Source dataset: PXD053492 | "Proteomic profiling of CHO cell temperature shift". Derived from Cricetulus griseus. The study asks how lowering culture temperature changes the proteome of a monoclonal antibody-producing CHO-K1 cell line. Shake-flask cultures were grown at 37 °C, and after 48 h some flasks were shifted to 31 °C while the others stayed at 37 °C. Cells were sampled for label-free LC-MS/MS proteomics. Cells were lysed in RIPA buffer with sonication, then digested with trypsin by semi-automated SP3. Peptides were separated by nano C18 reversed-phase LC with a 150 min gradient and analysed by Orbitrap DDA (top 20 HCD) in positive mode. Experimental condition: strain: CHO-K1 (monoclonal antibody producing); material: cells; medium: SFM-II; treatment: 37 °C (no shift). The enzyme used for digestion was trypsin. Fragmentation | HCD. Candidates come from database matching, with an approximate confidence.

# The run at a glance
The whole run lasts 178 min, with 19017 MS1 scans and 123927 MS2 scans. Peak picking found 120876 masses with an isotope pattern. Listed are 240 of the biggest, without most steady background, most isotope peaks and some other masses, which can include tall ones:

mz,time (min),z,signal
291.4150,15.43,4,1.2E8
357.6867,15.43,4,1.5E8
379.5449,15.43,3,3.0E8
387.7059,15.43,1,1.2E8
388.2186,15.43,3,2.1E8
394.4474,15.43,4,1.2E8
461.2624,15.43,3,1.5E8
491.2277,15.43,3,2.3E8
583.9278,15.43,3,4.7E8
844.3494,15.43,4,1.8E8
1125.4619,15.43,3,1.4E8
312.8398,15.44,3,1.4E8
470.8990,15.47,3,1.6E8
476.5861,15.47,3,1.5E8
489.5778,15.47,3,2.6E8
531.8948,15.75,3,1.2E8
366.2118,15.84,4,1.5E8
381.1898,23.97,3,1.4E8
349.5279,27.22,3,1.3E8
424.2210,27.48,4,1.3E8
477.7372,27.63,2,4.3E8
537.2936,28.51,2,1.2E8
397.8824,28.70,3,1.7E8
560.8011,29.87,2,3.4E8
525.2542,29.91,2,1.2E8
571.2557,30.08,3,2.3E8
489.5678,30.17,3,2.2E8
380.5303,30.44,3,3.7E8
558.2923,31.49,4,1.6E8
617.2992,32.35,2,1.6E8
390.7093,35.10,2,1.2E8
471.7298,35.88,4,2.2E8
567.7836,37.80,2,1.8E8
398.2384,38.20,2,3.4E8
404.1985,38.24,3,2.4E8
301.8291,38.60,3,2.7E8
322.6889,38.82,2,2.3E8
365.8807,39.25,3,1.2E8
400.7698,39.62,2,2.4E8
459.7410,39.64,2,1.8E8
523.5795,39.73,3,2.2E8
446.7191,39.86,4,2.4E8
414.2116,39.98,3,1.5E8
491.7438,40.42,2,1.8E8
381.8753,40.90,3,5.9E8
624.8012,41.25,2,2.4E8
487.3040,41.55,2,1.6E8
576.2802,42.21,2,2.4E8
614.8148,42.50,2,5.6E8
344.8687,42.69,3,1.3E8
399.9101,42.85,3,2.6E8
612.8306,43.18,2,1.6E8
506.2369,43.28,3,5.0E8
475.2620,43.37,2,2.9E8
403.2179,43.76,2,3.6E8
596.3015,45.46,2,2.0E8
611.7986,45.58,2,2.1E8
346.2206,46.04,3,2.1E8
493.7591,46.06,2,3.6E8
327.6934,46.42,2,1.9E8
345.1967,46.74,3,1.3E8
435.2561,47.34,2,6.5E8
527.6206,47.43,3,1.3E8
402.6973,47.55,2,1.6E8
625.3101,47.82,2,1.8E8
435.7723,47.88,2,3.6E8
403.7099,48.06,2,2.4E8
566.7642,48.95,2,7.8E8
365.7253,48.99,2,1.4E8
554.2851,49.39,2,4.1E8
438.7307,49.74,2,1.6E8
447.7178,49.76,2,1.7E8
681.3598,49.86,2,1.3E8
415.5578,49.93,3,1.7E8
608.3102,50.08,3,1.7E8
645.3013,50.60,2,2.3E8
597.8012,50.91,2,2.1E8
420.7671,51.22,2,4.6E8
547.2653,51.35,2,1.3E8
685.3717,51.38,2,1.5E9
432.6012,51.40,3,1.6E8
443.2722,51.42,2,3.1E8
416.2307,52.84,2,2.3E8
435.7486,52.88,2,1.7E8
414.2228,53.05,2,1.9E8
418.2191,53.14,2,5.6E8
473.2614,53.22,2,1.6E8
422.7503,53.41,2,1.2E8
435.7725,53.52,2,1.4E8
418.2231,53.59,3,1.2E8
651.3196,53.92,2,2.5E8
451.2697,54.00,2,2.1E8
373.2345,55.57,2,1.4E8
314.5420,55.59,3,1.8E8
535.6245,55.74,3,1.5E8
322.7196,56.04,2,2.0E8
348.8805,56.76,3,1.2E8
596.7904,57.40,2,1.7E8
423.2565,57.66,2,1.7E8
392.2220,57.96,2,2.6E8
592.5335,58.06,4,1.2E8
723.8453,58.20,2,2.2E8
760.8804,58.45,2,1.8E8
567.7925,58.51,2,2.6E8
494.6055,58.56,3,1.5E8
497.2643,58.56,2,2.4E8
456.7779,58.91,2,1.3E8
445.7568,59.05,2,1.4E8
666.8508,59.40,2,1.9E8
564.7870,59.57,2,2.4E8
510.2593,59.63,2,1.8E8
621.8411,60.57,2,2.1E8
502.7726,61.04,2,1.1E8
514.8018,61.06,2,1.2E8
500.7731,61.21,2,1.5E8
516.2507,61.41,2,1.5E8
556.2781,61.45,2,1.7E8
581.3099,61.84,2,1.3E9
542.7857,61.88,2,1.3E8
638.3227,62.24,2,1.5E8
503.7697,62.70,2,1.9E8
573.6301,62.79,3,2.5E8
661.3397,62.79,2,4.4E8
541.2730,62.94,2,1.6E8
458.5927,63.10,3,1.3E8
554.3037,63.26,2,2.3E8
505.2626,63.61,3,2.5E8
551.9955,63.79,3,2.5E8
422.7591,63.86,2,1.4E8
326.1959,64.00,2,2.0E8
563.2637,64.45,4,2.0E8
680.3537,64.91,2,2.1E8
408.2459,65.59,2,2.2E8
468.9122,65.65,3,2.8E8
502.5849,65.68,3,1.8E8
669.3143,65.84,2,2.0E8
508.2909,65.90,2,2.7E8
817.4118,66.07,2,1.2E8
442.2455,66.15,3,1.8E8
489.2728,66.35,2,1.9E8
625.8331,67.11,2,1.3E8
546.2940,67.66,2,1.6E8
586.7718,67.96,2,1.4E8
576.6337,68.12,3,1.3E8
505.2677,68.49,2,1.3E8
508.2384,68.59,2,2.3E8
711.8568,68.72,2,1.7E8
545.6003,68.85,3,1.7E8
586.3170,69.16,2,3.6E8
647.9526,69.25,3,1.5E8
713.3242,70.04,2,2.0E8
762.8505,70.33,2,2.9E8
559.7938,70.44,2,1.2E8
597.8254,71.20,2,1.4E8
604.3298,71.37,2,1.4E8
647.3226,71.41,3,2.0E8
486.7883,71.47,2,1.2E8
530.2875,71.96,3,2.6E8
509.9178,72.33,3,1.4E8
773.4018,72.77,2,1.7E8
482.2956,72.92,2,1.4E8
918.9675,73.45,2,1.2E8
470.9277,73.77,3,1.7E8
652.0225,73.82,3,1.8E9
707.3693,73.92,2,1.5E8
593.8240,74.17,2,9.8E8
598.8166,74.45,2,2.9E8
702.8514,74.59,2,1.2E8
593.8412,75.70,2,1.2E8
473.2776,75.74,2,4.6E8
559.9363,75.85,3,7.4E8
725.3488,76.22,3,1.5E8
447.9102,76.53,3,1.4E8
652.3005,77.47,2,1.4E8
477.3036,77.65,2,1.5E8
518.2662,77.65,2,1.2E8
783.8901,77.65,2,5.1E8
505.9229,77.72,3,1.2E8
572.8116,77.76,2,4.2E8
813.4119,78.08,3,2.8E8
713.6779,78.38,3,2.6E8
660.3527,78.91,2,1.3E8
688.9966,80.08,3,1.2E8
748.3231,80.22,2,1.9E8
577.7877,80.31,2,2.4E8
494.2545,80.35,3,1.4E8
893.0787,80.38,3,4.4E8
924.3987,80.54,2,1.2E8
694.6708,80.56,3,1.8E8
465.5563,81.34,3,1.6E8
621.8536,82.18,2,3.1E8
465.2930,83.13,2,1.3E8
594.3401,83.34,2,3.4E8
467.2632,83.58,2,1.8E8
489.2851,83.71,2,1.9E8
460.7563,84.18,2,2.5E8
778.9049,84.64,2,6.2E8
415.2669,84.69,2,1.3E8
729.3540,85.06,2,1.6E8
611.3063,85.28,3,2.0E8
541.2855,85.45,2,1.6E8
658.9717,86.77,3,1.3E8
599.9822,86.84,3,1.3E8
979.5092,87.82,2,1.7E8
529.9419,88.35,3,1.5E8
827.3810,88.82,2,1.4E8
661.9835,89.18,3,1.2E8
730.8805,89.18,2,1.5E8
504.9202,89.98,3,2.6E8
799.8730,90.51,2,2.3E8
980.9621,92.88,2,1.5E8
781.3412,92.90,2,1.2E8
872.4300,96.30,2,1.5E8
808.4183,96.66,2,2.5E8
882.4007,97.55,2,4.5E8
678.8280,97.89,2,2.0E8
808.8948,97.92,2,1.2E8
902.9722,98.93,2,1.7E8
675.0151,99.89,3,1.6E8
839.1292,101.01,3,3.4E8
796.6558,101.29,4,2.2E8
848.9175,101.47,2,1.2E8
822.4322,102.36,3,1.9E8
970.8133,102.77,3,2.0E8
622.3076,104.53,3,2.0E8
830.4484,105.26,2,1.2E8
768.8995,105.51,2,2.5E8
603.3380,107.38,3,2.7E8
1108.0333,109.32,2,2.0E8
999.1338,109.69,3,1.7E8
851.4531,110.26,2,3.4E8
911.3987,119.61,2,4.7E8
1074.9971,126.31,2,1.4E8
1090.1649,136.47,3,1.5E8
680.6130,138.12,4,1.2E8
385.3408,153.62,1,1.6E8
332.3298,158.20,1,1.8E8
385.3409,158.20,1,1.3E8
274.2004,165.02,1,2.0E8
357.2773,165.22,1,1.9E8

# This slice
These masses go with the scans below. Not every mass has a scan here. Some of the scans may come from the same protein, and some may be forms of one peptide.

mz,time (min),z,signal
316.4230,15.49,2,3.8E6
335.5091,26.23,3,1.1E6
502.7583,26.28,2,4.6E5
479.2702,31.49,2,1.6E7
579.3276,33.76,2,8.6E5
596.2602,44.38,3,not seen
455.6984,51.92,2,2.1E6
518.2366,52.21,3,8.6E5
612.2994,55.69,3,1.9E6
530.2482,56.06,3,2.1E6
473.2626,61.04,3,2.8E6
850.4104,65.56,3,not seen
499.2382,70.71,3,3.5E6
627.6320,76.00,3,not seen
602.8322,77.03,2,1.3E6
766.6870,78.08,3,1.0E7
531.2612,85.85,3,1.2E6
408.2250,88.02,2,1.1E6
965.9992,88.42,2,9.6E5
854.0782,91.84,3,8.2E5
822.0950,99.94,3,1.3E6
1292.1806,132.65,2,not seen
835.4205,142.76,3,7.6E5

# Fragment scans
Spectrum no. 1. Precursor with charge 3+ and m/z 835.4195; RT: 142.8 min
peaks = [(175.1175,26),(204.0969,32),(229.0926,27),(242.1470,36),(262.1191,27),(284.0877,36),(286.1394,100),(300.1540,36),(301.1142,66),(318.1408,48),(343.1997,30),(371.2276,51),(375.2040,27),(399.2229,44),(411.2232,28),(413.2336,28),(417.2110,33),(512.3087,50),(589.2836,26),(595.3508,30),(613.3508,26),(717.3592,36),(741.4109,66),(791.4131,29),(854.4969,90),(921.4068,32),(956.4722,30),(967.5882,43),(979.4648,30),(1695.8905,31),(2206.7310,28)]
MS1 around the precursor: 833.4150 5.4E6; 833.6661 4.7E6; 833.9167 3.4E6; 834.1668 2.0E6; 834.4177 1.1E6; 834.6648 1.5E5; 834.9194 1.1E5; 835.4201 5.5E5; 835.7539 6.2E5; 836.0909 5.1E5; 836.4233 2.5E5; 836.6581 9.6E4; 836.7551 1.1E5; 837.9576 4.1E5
ID: VADILTQLLQTDDSAEFNLVNNA
Est. probability: 99%
Fragment matches: {"y2": 204.0969, "int NN": 229.0926, "int FN": 262.1191, "b3": 286.1394, "int ADI": 300.1540, "y3-NH3": 301.1142, "y3": 318.1408, "int LTQ": 343.1997, "a4": 371.2276, "int FNL": 375.2040, "b4": 399.2229, "y4": 417.2110, "b5": 512.3087, "b6-H2O": 595.3508, "b6": 613.3508, "b7": 741.4109, "y7": 791.4131, "b8": 854.4969, "b9": 967.5882}

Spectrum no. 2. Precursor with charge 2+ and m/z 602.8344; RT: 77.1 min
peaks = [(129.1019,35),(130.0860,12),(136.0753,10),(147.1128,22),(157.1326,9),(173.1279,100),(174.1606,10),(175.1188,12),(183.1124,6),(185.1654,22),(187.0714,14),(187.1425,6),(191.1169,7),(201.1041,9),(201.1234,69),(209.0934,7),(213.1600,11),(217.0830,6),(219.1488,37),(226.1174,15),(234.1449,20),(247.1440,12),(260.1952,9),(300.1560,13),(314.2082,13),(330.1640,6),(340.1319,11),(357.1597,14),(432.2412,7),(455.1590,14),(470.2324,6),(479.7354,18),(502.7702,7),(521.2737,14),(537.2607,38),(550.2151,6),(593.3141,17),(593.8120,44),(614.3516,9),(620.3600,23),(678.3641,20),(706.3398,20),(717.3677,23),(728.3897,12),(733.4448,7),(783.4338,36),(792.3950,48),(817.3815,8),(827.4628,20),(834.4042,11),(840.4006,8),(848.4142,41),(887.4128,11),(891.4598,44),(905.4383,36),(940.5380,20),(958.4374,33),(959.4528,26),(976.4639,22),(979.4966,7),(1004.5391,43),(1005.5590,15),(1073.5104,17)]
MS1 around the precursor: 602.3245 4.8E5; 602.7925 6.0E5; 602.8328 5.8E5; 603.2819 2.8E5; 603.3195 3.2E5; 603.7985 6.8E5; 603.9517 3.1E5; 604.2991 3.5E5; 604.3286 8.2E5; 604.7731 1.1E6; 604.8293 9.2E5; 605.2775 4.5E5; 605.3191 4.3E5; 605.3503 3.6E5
ID: TVIVNM[+15.9949]VDVAK
Est. probability: 65%
Fragment matches: {"y1-H2O": 129.1019, "y1-NH3": 130.0860, "y1": 147.1128, "a2": 173.1279, "b2-H2O": 183.1124, "b2": 201.1234, "b3": 314.2082, "y4": 432.2412, "y9++": 502.7702, "y6-CH4SO": 614.3516, "y7-CH4SO": 728.3897, "y7": 792.3950, "y8-CH4SO": 827.4628, "y8": 891.4598, "y9": 1004.5391}

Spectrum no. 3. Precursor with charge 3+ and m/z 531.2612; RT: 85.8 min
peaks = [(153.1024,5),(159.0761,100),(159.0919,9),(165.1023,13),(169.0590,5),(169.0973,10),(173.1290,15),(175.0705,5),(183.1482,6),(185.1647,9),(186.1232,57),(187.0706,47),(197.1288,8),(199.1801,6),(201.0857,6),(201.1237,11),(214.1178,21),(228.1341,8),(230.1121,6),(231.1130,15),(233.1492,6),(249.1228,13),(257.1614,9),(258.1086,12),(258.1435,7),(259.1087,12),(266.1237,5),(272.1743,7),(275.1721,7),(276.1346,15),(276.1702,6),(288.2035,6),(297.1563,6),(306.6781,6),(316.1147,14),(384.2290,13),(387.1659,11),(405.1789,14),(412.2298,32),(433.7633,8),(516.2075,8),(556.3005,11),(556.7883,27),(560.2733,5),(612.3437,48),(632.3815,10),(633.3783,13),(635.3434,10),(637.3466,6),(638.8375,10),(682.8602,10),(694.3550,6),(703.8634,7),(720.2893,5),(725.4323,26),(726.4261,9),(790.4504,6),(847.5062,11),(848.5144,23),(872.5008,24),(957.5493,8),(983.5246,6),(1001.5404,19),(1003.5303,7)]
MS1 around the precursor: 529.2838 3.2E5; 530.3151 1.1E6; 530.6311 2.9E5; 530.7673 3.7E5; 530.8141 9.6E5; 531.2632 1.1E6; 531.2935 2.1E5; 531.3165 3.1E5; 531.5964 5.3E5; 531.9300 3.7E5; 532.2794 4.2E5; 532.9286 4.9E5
ID: DAEFQEFLSIHQK
Est. probability: 99%
Fragment matches: {"a2": 159.0761, "b2-H2O": 169.0590, "int LS-CO": 173.1290, "b2": 187.0706, "int AE": 201.0857, "int LS": 201.1237, "int QE-CO": 230.1121, "y2-H2O": 257.1614, "int QE": 258.1086, "y2-NH3": 258.1435, "int HQ": 266.1237, "y2": 275.1721, "int FQ": 276.1346, "y5++": 306.6781, "b3": 316.1147, "int EFQ-H2O": 387.1659, "int EFQ": 405.1789, "y3": 412.2298, "y9-H2O++": 556.3005, "y9-NH3++": 556.7883, "y5": 612.3437, "y10++": 638.8375, "y11-H2O++": 694.3550, "b6": 720.2893, "y6": 725.4323, "y7": 872.5008, "y8-H2O": 983.5246, "y8": 1001.5404}

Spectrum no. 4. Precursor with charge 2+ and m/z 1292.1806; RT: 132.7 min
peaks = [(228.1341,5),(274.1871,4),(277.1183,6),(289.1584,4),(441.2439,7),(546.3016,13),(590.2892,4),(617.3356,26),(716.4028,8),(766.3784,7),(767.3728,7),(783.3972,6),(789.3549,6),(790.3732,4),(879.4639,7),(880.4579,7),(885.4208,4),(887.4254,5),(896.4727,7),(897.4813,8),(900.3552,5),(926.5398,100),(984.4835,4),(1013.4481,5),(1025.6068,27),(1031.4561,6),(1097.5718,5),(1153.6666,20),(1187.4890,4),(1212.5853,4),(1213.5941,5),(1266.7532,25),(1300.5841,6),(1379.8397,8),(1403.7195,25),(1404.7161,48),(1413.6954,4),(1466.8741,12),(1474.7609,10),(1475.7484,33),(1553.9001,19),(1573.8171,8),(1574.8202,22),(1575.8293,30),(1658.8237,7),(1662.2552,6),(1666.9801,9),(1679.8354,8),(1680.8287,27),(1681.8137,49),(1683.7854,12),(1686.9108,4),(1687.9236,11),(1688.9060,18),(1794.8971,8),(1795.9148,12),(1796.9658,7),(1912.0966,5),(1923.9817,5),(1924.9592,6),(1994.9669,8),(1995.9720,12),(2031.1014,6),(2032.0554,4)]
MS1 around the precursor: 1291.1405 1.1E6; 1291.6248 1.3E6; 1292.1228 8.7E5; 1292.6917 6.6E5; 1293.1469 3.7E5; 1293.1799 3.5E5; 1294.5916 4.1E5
ID: INNVIDNLIVAPGTFEVQ[+0.9840]IEEVR
Est. probability: 45%
Next best: INNVIDNLIVAPGTFEVQIEEVR as its M+1 isotope (confidence 30%)
Either deamidation, or the instrument picked a heavier isotope.
Fragment matches, taking the likeliest candidate: {"b2": 228.1341, "y2": 274.1871, "b4": 441.2439, "b7-NH3": 766.3784, "b7": 783.3972, "b8-NH3": 879.4639, "b8": 896.4727, "y8-H2O": 984.4835, "y12": 1404.7161, "y13": 1475.7484, "y14": 1574.8202, "y14 13C": 1575.8293, "y15": 1687.9236}

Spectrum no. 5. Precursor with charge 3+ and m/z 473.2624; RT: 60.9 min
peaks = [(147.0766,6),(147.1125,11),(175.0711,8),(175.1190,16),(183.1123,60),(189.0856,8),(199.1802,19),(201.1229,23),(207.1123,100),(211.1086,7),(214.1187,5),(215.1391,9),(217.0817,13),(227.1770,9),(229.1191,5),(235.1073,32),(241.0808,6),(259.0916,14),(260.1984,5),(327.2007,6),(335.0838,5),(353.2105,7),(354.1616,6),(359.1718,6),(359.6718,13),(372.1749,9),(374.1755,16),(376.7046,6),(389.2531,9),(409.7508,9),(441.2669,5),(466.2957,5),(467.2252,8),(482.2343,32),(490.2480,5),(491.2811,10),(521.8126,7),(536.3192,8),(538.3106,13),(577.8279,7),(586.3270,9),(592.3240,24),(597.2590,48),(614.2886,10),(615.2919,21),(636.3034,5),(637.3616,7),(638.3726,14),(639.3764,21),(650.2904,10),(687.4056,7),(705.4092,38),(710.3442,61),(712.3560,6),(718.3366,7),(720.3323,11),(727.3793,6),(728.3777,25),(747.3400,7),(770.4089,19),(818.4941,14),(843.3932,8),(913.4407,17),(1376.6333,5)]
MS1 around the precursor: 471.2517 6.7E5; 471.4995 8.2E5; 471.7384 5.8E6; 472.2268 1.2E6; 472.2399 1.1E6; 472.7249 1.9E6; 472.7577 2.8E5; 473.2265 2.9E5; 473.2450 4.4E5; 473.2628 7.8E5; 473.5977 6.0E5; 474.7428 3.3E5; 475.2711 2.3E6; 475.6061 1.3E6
ID: EVEELILTESKK
Est. probability: 99%
Fragment matches: {"y1": 147.1125, "a2": 201.1229, "b2-H2O": 211.1086, "b2": 229.1191, "y6++": 353.2105, "y7++": 409.7508, "y8++": 466.2957, "y4": 491.2811, "y9-H2O++": 521.8126, "y10-H2O++": 586.3270, "y5": 592.3240, "y6-H2O": 687.4056, "y6": 705.4092, "y7": 818.4941}

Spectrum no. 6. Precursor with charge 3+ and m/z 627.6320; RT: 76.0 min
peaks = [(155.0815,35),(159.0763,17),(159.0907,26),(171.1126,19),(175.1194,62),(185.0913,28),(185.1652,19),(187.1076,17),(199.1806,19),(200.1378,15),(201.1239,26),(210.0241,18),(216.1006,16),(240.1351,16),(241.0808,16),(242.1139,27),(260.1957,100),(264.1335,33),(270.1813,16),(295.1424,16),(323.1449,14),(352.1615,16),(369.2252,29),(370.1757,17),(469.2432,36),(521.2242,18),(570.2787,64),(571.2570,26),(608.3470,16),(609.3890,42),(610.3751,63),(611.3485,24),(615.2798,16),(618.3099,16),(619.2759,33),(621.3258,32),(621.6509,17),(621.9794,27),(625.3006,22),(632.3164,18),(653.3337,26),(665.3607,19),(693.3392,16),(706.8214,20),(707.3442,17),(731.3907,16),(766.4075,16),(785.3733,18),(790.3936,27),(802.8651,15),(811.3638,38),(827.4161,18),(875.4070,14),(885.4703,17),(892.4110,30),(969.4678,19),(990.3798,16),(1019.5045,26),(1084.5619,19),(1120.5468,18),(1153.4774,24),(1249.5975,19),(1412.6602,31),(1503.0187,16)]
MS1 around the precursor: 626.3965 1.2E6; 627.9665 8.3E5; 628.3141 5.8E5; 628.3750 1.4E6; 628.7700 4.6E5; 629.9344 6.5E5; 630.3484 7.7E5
ID: PGSAGVYETTQHFMDIK
Est. probability: 99%
Fragment matches: {"b2": 155.0815, "int GSA": 216.1006, "b3": 242.1139, "y2": 260.1957, "b4-H2O": 295.1424, "b5-H2O": 352.1615, "b5": 370.1757, "b6": 469.2432, "y10++": 625.3006, "b7": 632.3164, "y5": 653.3337, "y11++": 706.8214, "y6": 790.3936, "b15++": 811.3638, "y16++": 892.4110, "y8": 1019.5045, "y9": 1120.5468, "y10": 1249.5975, "y11": 1412.6602}

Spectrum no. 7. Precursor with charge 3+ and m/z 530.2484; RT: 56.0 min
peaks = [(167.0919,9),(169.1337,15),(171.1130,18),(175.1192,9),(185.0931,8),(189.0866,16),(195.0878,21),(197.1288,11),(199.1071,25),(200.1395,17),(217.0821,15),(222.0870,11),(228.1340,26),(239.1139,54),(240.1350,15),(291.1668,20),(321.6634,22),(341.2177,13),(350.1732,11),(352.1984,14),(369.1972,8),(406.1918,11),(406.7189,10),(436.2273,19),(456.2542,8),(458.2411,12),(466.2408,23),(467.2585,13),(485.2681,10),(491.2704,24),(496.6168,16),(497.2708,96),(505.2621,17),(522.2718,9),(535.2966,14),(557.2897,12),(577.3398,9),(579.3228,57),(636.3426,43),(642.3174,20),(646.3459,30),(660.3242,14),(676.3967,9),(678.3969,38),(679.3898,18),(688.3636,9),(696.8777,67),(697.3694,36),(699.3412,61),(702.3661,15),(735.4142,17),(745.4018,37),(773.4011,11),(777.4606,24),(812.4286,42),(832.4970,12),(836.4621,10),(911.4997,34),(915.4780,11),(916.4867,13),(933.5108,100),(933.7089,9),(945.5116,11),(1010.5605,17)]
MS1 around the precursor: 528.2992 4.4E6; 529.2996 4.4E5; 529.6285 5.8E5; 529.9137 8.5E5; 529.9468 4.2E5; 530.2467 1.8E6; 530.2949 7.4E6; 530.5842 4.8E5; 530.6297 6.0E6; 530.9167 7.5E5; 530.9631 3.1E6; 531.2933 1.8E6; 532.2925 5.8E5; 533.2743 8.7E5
ID: SEEEAQAALSHFNR
Est. probability: 90%
Fragment matches: {"y1": 175.1192, "a2": 189.0866, "b2": 217.0821, "y5-H2O++": 321.6634, "y3": 436.2273, "y8++": 458.2411, "y9++": 522.2718, "y5-H2O": 642.3174, "y5": 660.3242, "y6": 773.4011, "y8": 915.4780}

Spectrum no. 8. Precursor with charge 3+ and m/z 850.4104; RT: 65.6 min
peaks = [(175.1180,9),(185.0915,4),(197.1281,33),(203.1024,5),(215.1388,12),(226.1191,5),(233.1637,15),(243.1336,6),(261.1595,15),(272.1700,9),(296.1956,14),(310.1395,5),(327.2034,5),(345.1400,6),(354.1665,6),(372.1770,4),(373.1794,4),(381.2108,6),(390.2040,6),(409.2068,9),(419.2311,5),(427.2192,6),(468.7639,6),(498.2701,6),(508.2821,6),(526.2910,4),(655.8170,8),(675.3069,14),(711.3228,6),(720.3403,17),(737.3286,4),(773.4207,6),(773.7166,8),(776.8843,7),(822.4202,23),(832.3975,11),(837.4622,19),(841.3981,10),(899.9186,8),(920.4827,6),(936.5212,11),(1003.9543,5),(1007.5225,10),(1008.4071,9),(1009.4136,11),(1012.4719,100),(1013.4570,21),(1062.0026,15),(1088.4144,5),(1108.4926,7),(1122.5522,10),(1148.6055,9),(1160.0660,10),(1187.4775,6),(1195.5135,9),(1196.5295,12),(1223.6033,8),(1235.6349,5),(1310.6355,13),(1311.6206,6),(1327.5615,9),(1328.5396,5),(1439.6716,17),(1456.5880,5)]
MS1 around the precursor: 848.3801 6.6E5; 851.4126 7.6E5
ID: ETPVVPQMSESESPDVPNKPEPR
Est. probability: 99%
Fragment matches: {"y1": 175.1180, "a2": 203.1024, "y2": 272.1700, "int PVV": 296.1956, "b3-H2O": 310.1395, "b4-H2O": 409.2068, "y7++": 419.2311, "b4": 427.2192, "y8++": 468.7639, "y4": 498.2701, "b5-H2O": 508.2821, "b5": 526.2910, "y21+++": 773.7166, "y7": 837.4622, "y16++": 899.9186, "y8": 936.5212, "y18-NH3++": 1003.9543, "y18++": 1012.4719, "y19++": 1062.0026, "y10": 1148.6055, "y21++": 1160.0660, "y11": 1235.6349}

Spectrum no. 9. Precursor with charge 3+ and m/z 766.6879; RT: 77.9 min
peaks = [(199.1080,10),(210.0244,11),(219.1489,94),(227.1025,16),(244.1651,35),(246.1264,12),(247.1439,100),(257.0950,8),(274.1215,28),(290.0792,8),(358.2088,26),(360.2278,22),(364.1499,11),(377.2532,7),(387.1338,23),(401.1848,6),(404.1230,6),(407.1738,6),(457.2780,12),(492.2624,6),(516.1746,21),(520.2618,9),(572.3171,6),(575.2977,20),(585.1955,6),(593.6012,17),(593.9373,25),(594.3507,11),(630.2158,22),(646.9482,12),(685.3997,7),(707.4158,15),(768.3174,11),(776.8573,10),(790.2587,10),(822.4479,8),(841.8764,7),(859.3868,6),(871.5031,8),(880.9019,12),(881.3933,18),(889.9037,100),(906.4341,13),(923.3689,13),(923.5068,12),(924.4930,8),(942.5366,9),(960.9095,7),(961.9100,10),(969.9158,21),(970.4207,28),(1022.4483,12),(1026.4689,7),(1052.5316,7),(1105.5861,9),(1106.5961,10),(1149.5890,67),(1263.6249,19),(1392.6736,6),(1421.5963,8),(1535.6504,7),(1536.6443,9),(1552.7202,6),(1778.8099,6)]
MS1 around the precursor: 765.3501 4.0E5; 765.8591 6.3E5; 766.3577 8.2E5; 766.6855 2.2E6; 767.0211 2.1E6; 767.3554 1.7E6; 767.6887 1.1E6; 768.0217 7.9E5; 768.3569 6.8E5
ID: FVLC[+57.0215]PEC[+57.0215]ENPETDLHVNPK
Est. probability: 99%
Fragment matches: {"int PE-CO": 199.1080, "a2": 219.1489, "int PE": 227.1025, "y2": 244.1651, "int LC[+57.0215]-CO": 246.1264, "b2": 247.1439, "int LC[+57.0215]": 274.1215, "int EC[+57.0215]": 290.0792, "y3": 358.2088, "b3": 360.2278, "int C[+57.0215]PE": 387.1338, "int C[+57.0215]EN": 404.1230, "y4": 457.2780, "a4": 492.2624, "int PEC[+57.0215]E": 516.1746, "b4": 520.2618, "y10++": 575.2977, "int PEC[+57.0215]EN": 630.2158, "y16+++": 646.9482, "y6": 707.4158, "y13++": 776.8573, "y7": 822.4479, "y15-H2O++": 880.9019, "y15-NH3++": 881.3933, "y15++": 889.9037, "y8": 923.5068, "y16-H2O++": 960.9095, "b16-H2O++": 961.9100, "y16++": 969.9158, "y16++ 13C": 970.4207, "y17++": 1026.4689, "y9": 1052.5316, "y10": 1149.5890, "y11": 1263.6249, "y12": 1392.6736, "y13": 1552.7202, "y15": 1778.8099}

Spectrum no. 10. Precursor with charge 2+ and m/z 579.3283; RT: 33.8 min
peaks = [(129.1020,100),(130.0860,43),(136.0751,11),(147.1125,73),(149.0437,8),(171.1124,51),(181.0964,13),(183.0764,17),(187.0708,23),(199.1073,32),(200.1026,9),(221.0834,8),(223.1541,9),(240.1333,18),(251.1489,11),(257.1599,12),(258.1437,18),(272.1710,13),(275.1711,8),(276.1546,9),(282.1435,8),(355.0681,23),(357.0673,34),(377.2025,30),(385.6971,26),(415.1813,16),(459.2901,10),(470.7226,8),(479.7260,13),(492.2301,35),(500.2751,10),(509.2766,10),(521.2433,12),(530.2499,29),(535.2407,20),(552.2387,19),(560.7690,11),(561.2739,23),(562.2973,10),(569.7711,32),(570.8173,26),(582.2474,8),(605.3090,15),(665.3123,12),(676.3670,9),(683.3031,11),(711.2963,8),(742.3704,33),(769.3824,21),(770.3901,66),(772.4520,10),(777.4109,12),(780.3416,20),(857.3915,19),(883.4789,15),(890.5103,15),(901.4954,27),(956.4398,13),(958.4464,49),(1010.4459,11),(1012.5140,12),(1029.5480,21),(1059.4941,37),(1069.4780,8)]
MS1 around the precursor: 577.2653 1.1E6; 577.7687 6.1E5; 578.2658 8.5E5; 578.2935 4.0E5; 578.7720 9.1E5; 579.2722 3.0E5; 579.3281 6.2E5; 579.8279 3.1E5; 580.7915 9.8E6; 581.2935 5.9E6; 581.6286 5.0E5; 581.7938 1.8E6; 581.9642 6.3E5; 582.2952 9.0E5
ID: KQEALEALQK
Est. probability: 99%
Fragment matches: {"y1-H2O": 129.1020, "y1-NH3": 130.0860, "y1": 147.1125, "b2-NH3": 240.1333, "b2": 257.1599, "y2-NH3": 258.1437, "y2": 275.1711, "b7++": 385.6971, "y4": 459.2901, "precursor-NH3++": 570.8173, "b7": 770.3901, "y7": 772.4520, "b8": 883.4789, "y8": 901.4954, "y9-NH3": 1012.5140, "y9": 1029.5480}

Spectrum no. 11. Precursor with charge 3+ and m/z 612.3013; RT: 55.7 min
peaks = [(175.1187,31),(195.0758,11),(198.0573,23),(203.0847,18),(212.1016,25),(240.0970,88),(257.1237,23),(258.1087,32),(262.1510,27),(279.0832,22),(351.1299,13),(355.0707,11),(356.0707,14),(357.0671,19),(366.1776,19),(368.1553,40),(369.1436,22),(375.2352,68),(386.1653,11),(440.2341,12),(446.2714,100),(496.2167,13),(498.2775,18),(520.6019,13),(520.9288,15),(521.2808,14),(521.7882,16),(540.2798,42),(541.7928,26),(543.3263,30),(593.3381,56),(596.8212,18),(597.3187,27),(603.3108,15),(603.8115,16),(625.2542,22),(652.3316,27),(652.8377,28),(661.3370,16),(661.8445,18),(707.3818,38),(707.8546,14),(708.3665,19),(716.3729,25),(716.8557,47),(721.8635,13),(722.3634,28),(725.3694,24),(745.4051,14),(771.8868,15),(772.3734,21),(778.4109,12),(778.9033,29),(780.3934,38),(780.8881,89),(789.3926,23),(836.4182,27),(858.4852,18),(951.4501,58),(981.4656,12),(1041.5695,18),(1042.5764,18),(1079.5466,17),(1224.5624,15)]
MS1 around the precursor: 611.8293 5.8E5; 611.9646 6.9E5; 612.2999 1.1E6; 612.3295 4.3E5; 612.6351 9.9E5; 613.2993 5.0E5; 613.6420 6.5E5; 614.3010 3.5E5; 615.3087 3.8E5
ID: EQQQELKDENFALSR
Est. probability: 99%
Fragment matches: {"y1": 175.1187, "b2-H2O": 240.0970, "int QQ": 257.1237, "b2": 258.1087, "y2": 262.1510, "b3-H2O": 368.1553, "b3-NH3": 369.1436, "y3": 375.2352, "b3": 386.1653, "y4": 446.2714, "b4-H2O": 496.2167, "y9++": 540.2798, "y5": 593.3381, "y10++": 596.8212, "b5-H2O": 625.2542, "y11-H2O++": 652.3316, "y11-H2O++ 13C": 652.8377, "y11++": 661.3370, "y11++ 13C": 661.8445, "y6": 707.3818, "y12-H2O++": 716.3729, "y12-NH3++": 716.8557, "y12++": 725.3694, "y13-H2O++": 780.3934, "y13-NH3++": 780.8881, "y13++": 789.3926, "y7": 836.4182, "y8": 951.4501, "b8-H2O": 981.4656, "y9": 1079.5466, "b10-H2O": 1224.5624}

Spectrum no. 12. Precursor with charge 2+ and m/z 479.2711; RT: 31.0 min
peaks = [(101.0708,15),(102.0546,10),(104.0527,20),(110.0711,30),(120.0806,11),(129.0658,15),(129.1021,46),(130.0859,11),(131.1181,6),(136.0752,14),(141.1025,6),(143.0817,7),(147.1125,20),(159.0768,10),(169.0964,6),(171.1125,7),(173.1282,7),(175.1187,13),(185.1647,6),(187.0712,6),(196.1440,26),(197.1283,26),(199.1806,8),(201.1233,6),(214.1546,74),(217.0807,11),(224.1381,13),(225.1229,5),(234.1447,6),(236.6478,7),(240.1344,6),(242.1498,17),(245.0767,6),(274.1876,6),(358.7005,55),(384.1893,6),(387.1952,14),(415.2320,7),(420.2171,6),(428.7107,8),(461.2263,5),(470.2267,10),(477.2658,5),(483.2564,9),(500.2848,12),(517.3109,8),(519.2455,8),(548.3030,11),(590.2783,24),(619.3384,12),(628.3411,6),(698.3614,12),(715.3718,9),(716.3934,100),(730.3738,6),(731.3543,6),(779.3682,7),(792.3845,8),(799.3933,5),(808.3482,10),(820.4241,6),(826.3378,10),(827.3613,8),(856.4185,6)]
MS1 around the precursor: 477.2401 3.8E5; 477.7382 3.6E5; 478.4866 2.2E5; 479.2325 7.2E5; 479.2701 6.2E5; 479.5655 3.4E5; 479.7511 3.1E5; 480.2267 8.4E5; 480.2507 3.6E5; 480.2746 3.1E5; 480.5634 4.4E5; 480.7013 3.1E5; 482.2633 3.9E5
ID: QIPAASGVSK
Est. probability: 99%
Fragment matches: {"a1": 101.0708, "y1-H2O": 129.1021, "y1-NH3": 130.0859, "y1": 147.1125, "a2": 214.1546, "b2-H2O": 224.1381, "b2-NH3": 225.1229, "y2": 234.1447, "int PAA": 240.1344, "b2": 242.1498, "y8++": 358.7005, "int PAASG": 384.1893, "y5": 477.2658, "int PAASGV": 483.2564, "y6": 548.3030, "y7": 619.3384, "y8": 716.3934}

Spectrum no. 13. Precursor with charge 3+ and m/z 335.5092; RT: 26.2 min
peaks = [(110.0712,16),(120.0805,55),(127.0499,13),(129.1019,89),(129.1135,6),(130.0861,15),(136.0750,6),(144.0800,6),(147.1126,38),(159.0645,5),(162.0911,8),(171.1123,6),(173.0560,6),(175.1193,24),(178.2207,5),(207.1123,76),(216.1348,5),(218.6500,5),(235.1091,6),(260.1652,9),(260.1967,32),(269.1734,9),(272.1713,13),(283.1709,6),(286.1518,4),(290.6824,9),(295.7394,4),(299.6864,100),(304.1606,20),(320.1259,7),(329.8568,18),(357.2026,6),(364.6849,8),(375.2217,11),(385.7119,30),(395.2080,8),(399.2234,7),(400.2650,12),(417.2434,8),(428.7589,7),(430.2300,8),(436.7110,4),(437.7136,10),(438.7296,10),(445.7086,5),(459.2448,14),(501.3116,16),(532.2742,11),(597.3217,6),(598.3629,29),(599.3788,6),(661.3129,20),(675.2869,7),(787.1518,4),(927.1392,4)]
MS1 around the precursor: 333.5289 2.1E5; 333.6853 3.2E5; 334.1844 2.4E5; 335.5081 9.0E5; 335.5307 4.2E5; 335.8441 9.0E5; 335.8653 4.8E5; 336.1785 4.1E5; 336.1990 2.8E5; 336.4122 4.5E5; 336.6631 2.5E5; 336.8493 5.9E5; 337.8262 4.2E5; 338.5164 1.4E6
ID: SFGDPTKPR
Est. probability: 99%
Fragment matches: {"imm F": 120.0805, "imm R": 129.1135, "int GD": 173.0560, "y1": 175.1193, "a2": 207.1123, "b2": 235.1091, "y2": 272.1713, "y5-H2O++": 290.6824, "y5++": 299.6864, "int FGD": 320.1259, "y6++": 357.2026, "y7++": 385.7119, "y3": 400.2650, "y8++": 459.2448, "y4": 501.3116, "y5": 598.3629}

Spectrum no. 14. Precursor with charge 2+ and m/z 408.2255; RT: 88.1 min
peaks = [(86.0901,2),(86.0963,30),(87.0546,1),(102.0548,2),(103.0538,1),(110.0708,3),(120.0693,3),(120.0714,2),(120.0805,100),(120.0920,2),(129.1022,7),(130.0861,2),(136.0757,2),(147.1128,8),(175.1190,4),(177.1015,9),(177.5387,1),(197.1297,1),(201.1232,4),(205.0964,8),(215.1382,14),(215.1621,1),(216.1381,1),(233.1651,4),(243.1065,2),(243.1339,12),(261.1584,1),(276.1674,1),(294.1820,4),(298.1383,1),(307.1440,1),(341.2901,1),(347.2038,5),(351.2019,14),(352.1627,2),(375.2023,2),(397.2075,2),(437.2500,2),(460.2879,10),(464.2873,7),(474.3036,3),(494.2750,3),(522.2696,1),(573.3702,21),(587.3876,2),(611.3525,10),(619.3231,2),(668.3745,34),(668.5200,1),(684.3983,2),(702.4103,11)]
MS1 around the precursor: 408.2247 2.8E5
ID: FGFIGFK
Est. probability: 99%
Fragment matches: {"imm L/I": 86.0963, "imm F": 120.0805, "y1-H2O": 129.1022, "y1-NH3": 130.0861, "y1": 147.1128, "a2": 177.1015, "b2": 205.0964, "int FI-CO": 233.1651, "int FI": 261.1584, "y2-H2O": 276.1674, "y2": 294.1820, "y3": 351.2019, "b3": 352.1627, "int GFIG": 375.2023, "y4": 464.2873, "a5": 494.2750, "b5": 522.2696, "y5": 611.3525, "y6": 668.3745}

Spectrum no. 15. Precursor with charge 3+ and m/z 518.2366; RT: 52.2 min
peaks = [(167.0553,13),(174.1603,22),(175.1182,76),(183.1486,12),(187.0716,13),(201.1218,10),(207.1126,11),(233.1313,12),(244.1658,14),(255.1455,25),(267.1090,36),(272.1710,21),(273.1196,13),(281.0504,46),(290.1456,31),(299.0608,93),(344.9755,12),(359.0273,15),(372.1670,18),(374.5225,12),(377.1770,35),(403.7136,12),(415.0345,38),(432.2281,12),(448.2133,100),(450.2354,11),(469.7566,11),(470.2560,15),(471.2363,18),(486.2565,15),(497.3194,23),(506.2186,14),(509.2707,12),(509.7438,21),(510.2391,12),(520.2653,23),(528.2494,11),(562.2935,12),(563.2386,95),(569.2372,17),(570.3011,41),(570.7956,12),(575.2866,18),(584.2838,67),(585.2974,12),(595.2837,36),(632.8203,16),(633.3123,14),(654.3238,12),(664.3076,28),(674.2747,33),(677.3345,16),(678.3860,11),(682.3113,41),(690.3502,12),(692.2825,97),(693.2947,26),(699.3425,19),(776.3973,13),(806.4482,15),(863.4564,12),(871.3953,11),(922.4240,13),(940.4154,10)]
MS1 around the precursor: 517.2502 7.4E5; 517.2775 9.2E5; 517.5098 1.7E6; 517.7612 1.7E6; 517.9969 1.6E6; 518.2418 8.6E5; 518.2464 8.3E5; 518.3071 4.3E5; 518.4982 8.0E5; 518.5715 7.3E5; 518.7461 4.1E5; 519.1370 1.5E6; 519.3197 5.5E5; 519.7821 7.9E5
ID: FSHVVGEDSFASDR
Est. probability: 99%
Fragment matches: {"y1": 175.1182, "a2": 207.1126, "y2-NH3": 273.1196, "y2": 290.1456, "b3": 372.1670, "y3": 377.1770, "y4": 448.2133, "b4": 471.2363, "b5": 570.3011, "y5": 595.2837, "y6-H2O": 664.3076, "y6": 682.3113, "b8": 871.3953, "b9-H2O": 940.4154}

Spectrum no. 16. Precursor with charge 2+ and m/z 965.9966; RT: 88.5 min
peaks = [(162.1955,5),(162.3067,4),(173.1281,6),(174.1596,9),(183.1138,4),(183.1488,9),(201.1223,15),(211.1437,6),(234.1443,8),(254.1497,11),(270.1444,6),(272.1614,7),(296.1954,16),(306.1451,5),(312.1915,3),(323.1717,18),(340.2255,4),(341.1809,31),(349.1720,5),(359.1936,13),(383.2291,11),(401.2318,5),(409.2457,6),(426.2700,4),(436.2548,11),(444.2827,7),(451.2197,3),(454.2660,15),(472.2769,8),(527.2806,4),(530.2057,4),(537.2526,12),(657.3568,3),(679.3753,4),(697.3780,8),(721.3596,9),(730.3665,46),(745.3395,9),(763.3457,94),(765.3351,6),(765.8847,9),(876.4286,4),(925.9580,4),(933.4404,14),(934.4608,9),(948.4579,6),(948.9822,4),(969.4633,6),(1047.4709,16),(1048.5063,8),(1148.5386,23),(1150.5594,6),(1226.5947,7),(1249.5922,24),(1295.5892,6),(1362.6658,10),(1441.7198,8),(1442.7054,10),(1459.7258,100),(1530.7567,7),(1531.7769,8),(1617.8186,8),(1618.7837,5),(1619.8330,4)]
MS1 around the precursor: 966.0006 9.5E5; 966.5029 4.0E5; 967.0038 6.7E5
ID: LSLSAPLTTNGLPESTDSK
Est. probability: 99%
Fragment matches: {"a2": 173.1281, "b2-H2O": 183.1138, "int PL-CO": 183.1488, "b2": 201.1223, "int PL": 211.1437, "y2": 234.1443, "int LSA-H2O": 254.1497, "int LSA": 272.1614, "b3-H2O": 296.1954, "int PLT": 312.1915, "y3": 349.1720, "int SLSA": 359.1936, "b4-H2O": 383.2291, "b4": 401.2318, "a5": 444.2827, "b5-H2O": 454.2660, "b5": 472.2769, "int PLTTN": 527.2806, "int PESTD": 530.2057, "y5": 537.2526, "y14-H2O++": 721.3596, "y14++": 730.3665, "y7-H2O": 745.3395, "y7": 763.3457, "y15++": 765.8847, "y8": 876.4286, "y9": 933.4404, "y11": 1148.5386, "y12": 1249.5922, "y13": 1362.6658, "y14-H2O": 1441.7198, "y14-NH3": 1442.7054, "y14": 1459.7258, "y15": 1530.7567, "y16": 1617.8186}

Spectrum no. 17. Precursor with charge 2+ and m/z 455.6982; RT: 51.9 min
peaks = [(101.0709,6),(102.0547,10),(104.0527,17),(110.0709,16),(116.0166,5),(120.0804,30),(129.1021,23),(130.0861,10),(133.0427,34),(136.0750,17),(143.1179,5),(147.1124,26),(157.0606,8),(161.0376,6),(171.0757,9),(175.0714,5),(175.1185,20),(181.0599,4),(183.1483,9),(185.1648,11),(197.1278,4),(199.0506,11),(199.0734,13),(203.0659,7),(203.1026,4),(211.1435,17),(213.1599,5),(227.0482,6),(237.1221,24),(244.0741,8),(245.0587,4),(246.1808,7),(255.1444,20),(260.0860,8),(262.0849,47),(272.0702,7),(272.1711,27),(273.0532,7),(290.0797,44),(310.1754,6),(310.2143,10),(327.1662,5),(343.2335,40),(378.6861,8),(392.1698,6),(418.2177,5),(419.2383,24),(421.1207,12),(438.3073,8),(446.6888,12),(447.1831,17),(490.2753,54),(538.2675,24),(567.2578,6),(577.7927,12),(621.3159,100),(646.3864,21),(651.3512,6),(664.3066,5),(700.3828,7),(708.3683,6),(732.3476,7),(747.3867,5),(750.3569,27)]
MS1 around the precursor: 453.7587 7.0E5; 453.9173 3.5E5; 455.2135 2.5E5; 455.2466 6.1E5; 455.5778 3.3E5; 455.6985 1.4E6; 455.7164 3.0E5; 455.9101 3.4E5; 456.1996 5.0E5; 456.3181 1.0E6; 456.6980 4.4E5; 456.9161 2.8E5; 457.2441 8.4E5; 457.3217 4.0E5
ID: C[+57.0215]EMAFPR
Est. probability: 99%
Fragment matches: {"imm E": 102.0547, "imm M": 104.0527, "imm F": 120.0804, "a1": 133.0427, "y1": 175.1185, "y2-NH3": 255.1444, "a2": 262.0849, "b2-H2O": 272.0702, "y2": 272.1711, "b2": 290.0797, "y3": 419.2383, "b3": 421.1207, "precursor-H2O++": 446.6888, "precursor-NH3++": 447.1831, "y4": 490.2753, "y5": 621.3159, "y6-H2O": 732.3476, "y6": 750.3569}

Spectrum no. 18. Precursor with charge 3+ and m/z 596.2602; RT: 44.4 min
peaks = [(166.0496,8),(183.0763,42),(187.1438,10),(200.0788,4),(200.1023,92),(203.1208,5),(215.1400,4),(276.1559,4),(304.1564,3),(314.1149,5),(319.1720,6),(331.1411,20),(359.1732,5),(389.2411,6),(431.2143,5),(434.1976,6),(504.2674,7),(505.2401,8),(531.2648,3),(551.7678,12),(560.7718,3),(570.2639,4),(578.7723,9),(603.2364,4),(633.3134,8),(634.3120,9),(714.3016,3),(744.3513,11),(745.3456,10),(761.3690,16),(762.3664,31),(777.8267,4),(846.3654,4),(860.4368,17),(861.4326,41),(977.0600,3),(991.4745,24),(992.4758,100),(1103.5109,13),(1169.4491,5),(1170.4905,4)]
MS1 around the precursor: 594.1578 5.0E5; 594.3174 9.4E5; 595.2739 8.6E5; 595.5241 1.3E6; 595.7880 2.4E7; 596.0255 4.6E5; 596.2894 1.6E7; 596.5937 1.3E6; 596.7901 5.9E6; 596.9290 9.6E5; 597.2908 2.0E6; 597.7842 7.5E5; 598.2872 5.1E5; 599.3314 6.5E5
ID: TLGEHEEEEDLADSGR
Est. probability: 90%
Fragment matches: {"a2": 187.1438, "b2": 215.1400, "y3": 319.1720, "y4": 434.1976, "y5": 505.2401, "y14-H2O++": 777.8267, "b10": 1169.4491}
Likely also present: AQMVQEDLEK (2+), giving b2 200.1023, y2 276.1559, b3 331.1411, y3 389.2411, y4 504.2674, y6 761.3690, y7 860.4368, y8 991.4745

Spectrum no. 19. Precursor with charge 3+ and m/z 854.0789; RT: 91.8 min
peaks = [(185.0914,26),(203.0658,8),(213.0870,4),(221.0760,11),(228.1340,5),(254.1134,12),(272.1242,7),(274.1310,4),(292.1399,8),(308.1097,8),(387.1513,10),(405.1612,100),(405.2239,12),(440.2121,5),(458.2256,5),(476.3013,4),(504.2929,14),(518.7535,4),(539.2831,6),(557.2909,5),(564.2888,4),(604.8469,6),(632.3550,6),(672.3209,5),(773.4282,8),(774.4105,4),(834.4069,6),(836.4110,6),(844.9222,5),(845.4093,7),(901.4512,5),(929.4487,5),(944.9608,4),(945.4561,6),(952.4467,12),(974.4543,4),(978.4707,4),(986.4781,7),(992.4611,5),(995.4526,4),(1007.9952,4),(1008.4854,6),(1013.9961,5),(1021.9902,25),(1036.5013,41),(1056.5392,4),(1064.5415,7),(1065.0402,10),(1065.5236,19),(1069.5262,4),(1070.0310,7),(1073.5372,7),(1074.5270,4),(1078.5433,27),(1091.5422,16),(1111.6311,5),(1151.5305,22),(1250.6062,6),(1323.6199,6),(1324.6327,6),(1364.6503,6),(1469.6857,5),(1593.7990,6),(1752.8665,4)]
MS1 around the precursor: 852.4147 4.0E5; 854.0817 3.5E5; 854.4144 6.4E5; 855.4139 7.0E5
ID: GPHLVQSDGTVPFWAHAGNAIPSSD
Est. probability: 99%
Fragment matches: {"int PS": 185.0914, "y2-H2O": 203.0658, "y2": 221.0760, "int VQ": 228.1340, "int PSS-H2O": 254.1134, "int PSS": 272.1242, "b3-H2O": 274.1310, "b3": 292.1399, "y3": 308.1097, "y4-H2O": 387.1513, "y4": 405.1612, "b4": 405.2239, "b5": 504.2929, "b6": 632.3550, "b8": 834.4069, "b18++": 929.4487, "b10-H2O": 974.4543, "b19++": 986.4781, "b10": 992.4611, "b20++": 1021.9902, "b21-H2O++": 1069.5262, "b21-NH3++": 1070.0310, "b11-H2O": 1073.5372, "b11-NH3": 1074.5270, "b21++": 1078.5433, "b11": 1091.5422, "y14": 1469.6857}

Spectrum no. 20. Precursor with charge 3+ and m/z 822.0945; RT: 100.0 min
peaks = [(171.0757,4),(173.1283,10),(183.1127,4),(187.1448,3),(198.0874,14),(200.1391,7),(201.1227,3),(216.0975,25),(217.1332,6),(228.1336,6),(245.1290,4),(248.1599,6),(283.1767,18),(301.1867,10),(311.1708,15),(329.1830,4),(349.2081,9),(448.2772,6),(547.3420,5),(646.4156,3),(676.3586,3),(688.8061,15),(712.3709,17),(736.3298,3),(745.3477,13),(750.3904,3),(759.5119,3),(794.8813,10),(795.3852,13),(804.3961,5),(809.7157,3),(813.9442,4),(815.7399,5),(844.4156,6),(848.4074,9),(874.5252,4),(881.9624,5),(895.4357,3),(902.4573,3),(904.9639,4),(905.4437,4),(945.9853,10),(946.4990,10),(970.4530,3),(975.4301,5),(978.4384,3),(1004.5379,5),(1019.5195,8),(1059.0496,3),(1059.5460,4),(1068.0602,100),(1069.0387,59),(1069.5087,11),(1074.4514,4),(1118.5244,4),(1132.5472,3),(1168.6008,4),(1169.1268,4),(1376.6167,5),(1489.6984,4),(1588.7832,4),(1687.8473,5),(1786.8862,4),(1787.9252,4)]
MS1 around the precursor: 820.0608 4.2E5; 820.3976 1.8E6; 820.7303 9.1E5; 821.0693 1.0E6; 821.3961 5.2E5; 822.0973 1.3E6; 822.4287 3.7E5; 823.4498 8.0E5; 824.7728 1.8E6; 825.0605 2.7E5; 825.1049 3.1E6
ID: GASIPFQFRPETEEDIVVVTTK as its M+1 isotope
Est. probability: 99%
Fragment matches: {"int SI-CO": 173.1283, "int SI-H2O": 183.1127, "b3-H2O": 198.0874, "int SI": 201.1227, "b3": 216.0975, "int PF-CO": 217.1332, "int PF": 245.1290, "y2": 248.1599, "a4": 301.1867, "b4-H2O": 311.1708, "b4": 329.1830, "y3": 349.2081, "y4": 448.2772, "y5": 547.3420, "y6": 646.4156, "int PFQFR": 676.3586, "y7": 759.5119, "b14++": 795.3852, "y8": 874.5252, "y15++": 881.9624, "y16++": 945.9853, "b9": 1004.5379, "y17++": 1019.5195, "y18-H2O++": 1059.0496, "y18-NH3++": 1059.5460, "y18++": 1068.0602}

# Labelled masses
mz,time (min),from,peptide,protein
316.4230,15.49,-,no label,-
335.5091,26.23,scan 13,SFGDPTKPR,Rbm19
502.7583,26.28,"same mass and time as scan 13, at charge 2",SFGDPTKPR,Rbm19
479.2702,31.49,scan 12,QIPAASGVSK,Ttf2
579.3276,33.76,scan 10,KQEALEALQK,Calcoco2
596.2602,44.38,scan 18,TLGEHEEEEDLADSGR,Rbm19
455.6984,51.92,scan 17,C[+57.0215]EMAFPR,Interleukin enhancer-binding factor 2 (A0A061ILZ8)
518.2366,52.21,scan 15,FSHVVGEDSFASDR,Wapl
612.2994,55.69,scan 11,EQQQELKDENFALSR,Calcoco2
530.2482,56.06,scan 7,SEEEAQAALSHFNR,Rbm19
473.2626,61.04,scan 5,EVEELILTESKK,Api5
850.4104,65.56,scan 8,ETPVVPQMSESESPDVPNKPEPR,Ttf2
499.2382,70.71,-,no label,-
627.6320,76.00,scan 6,PGSAGVYETTQHFMDIK,Lman1
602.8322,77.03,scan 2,TVIVNM[+15.9949]VDVAK (uncertain),"Eif5, if the peptide is right"
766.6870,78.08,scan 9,FVLC[+57.0215]PEC[+57.0215]ENPETDLHVNPK,Eif5
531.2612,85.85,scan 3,DAEFQEFLSIHQK,Rbm19
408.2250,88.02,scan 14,FGFIGFK,Rbm19
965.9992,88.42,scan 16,LSLSAPLTTNGLPESTDSK,Ppp4r2
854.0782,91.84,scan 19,GPHLVQSDGTVPFWAHAGNAIPSSD,Lman1
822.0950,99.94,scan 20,GASIPFQFRPETEEDIVVVTTK as its M+1 isotope,Calcoco2
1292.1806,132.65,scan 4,INNVIDNLIVAPGTFEVQ[+0.9840]IEEVR (only a guess),"Interleukin enhancer-binding factor 2 (A0A061ILZ8), if the peptide is right"
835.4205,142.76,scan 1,VADILTQLLQTDDSAEFNLVNNA,Api5

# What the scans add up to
- Scans 1 and 5: 2 peptides of Apoptosis inhibitor 5 (Api5, A0A9J7G9F8). These scans cover residues 98-120 and 170-181 of its 524 residues.
- Scans 3, 7, 13, 14 and 18: 5 peptides of Probable RNA-binding protein 19 (Rbm19, G3GU41). These scans cover residues 44-64, 79-87, 130-142 and 386-401 of its 954 residues.
- Scans 6 and 19: 2 peptides of Lectin, mannose-binding, 1 (Lman1, A0A8C2LZ98). These scans cover residues 62-86 and 431-447 of its 517 residues.
- Scans 8 and 12: 2 peptides of Transcription termination factor 2 (Ttf2, A0A8C2LKP0). These scans cover residues 223-245 and 347-356 of its 1115 residues.
- Scans 10, 11 and 20: 3 peptides of Calcium-binding and coiled-coil domain-containing protein 2 (Calcoco2, G3HJN1). These scans cover residues 118-139, 180-189 and 298-312 of its 439 residues.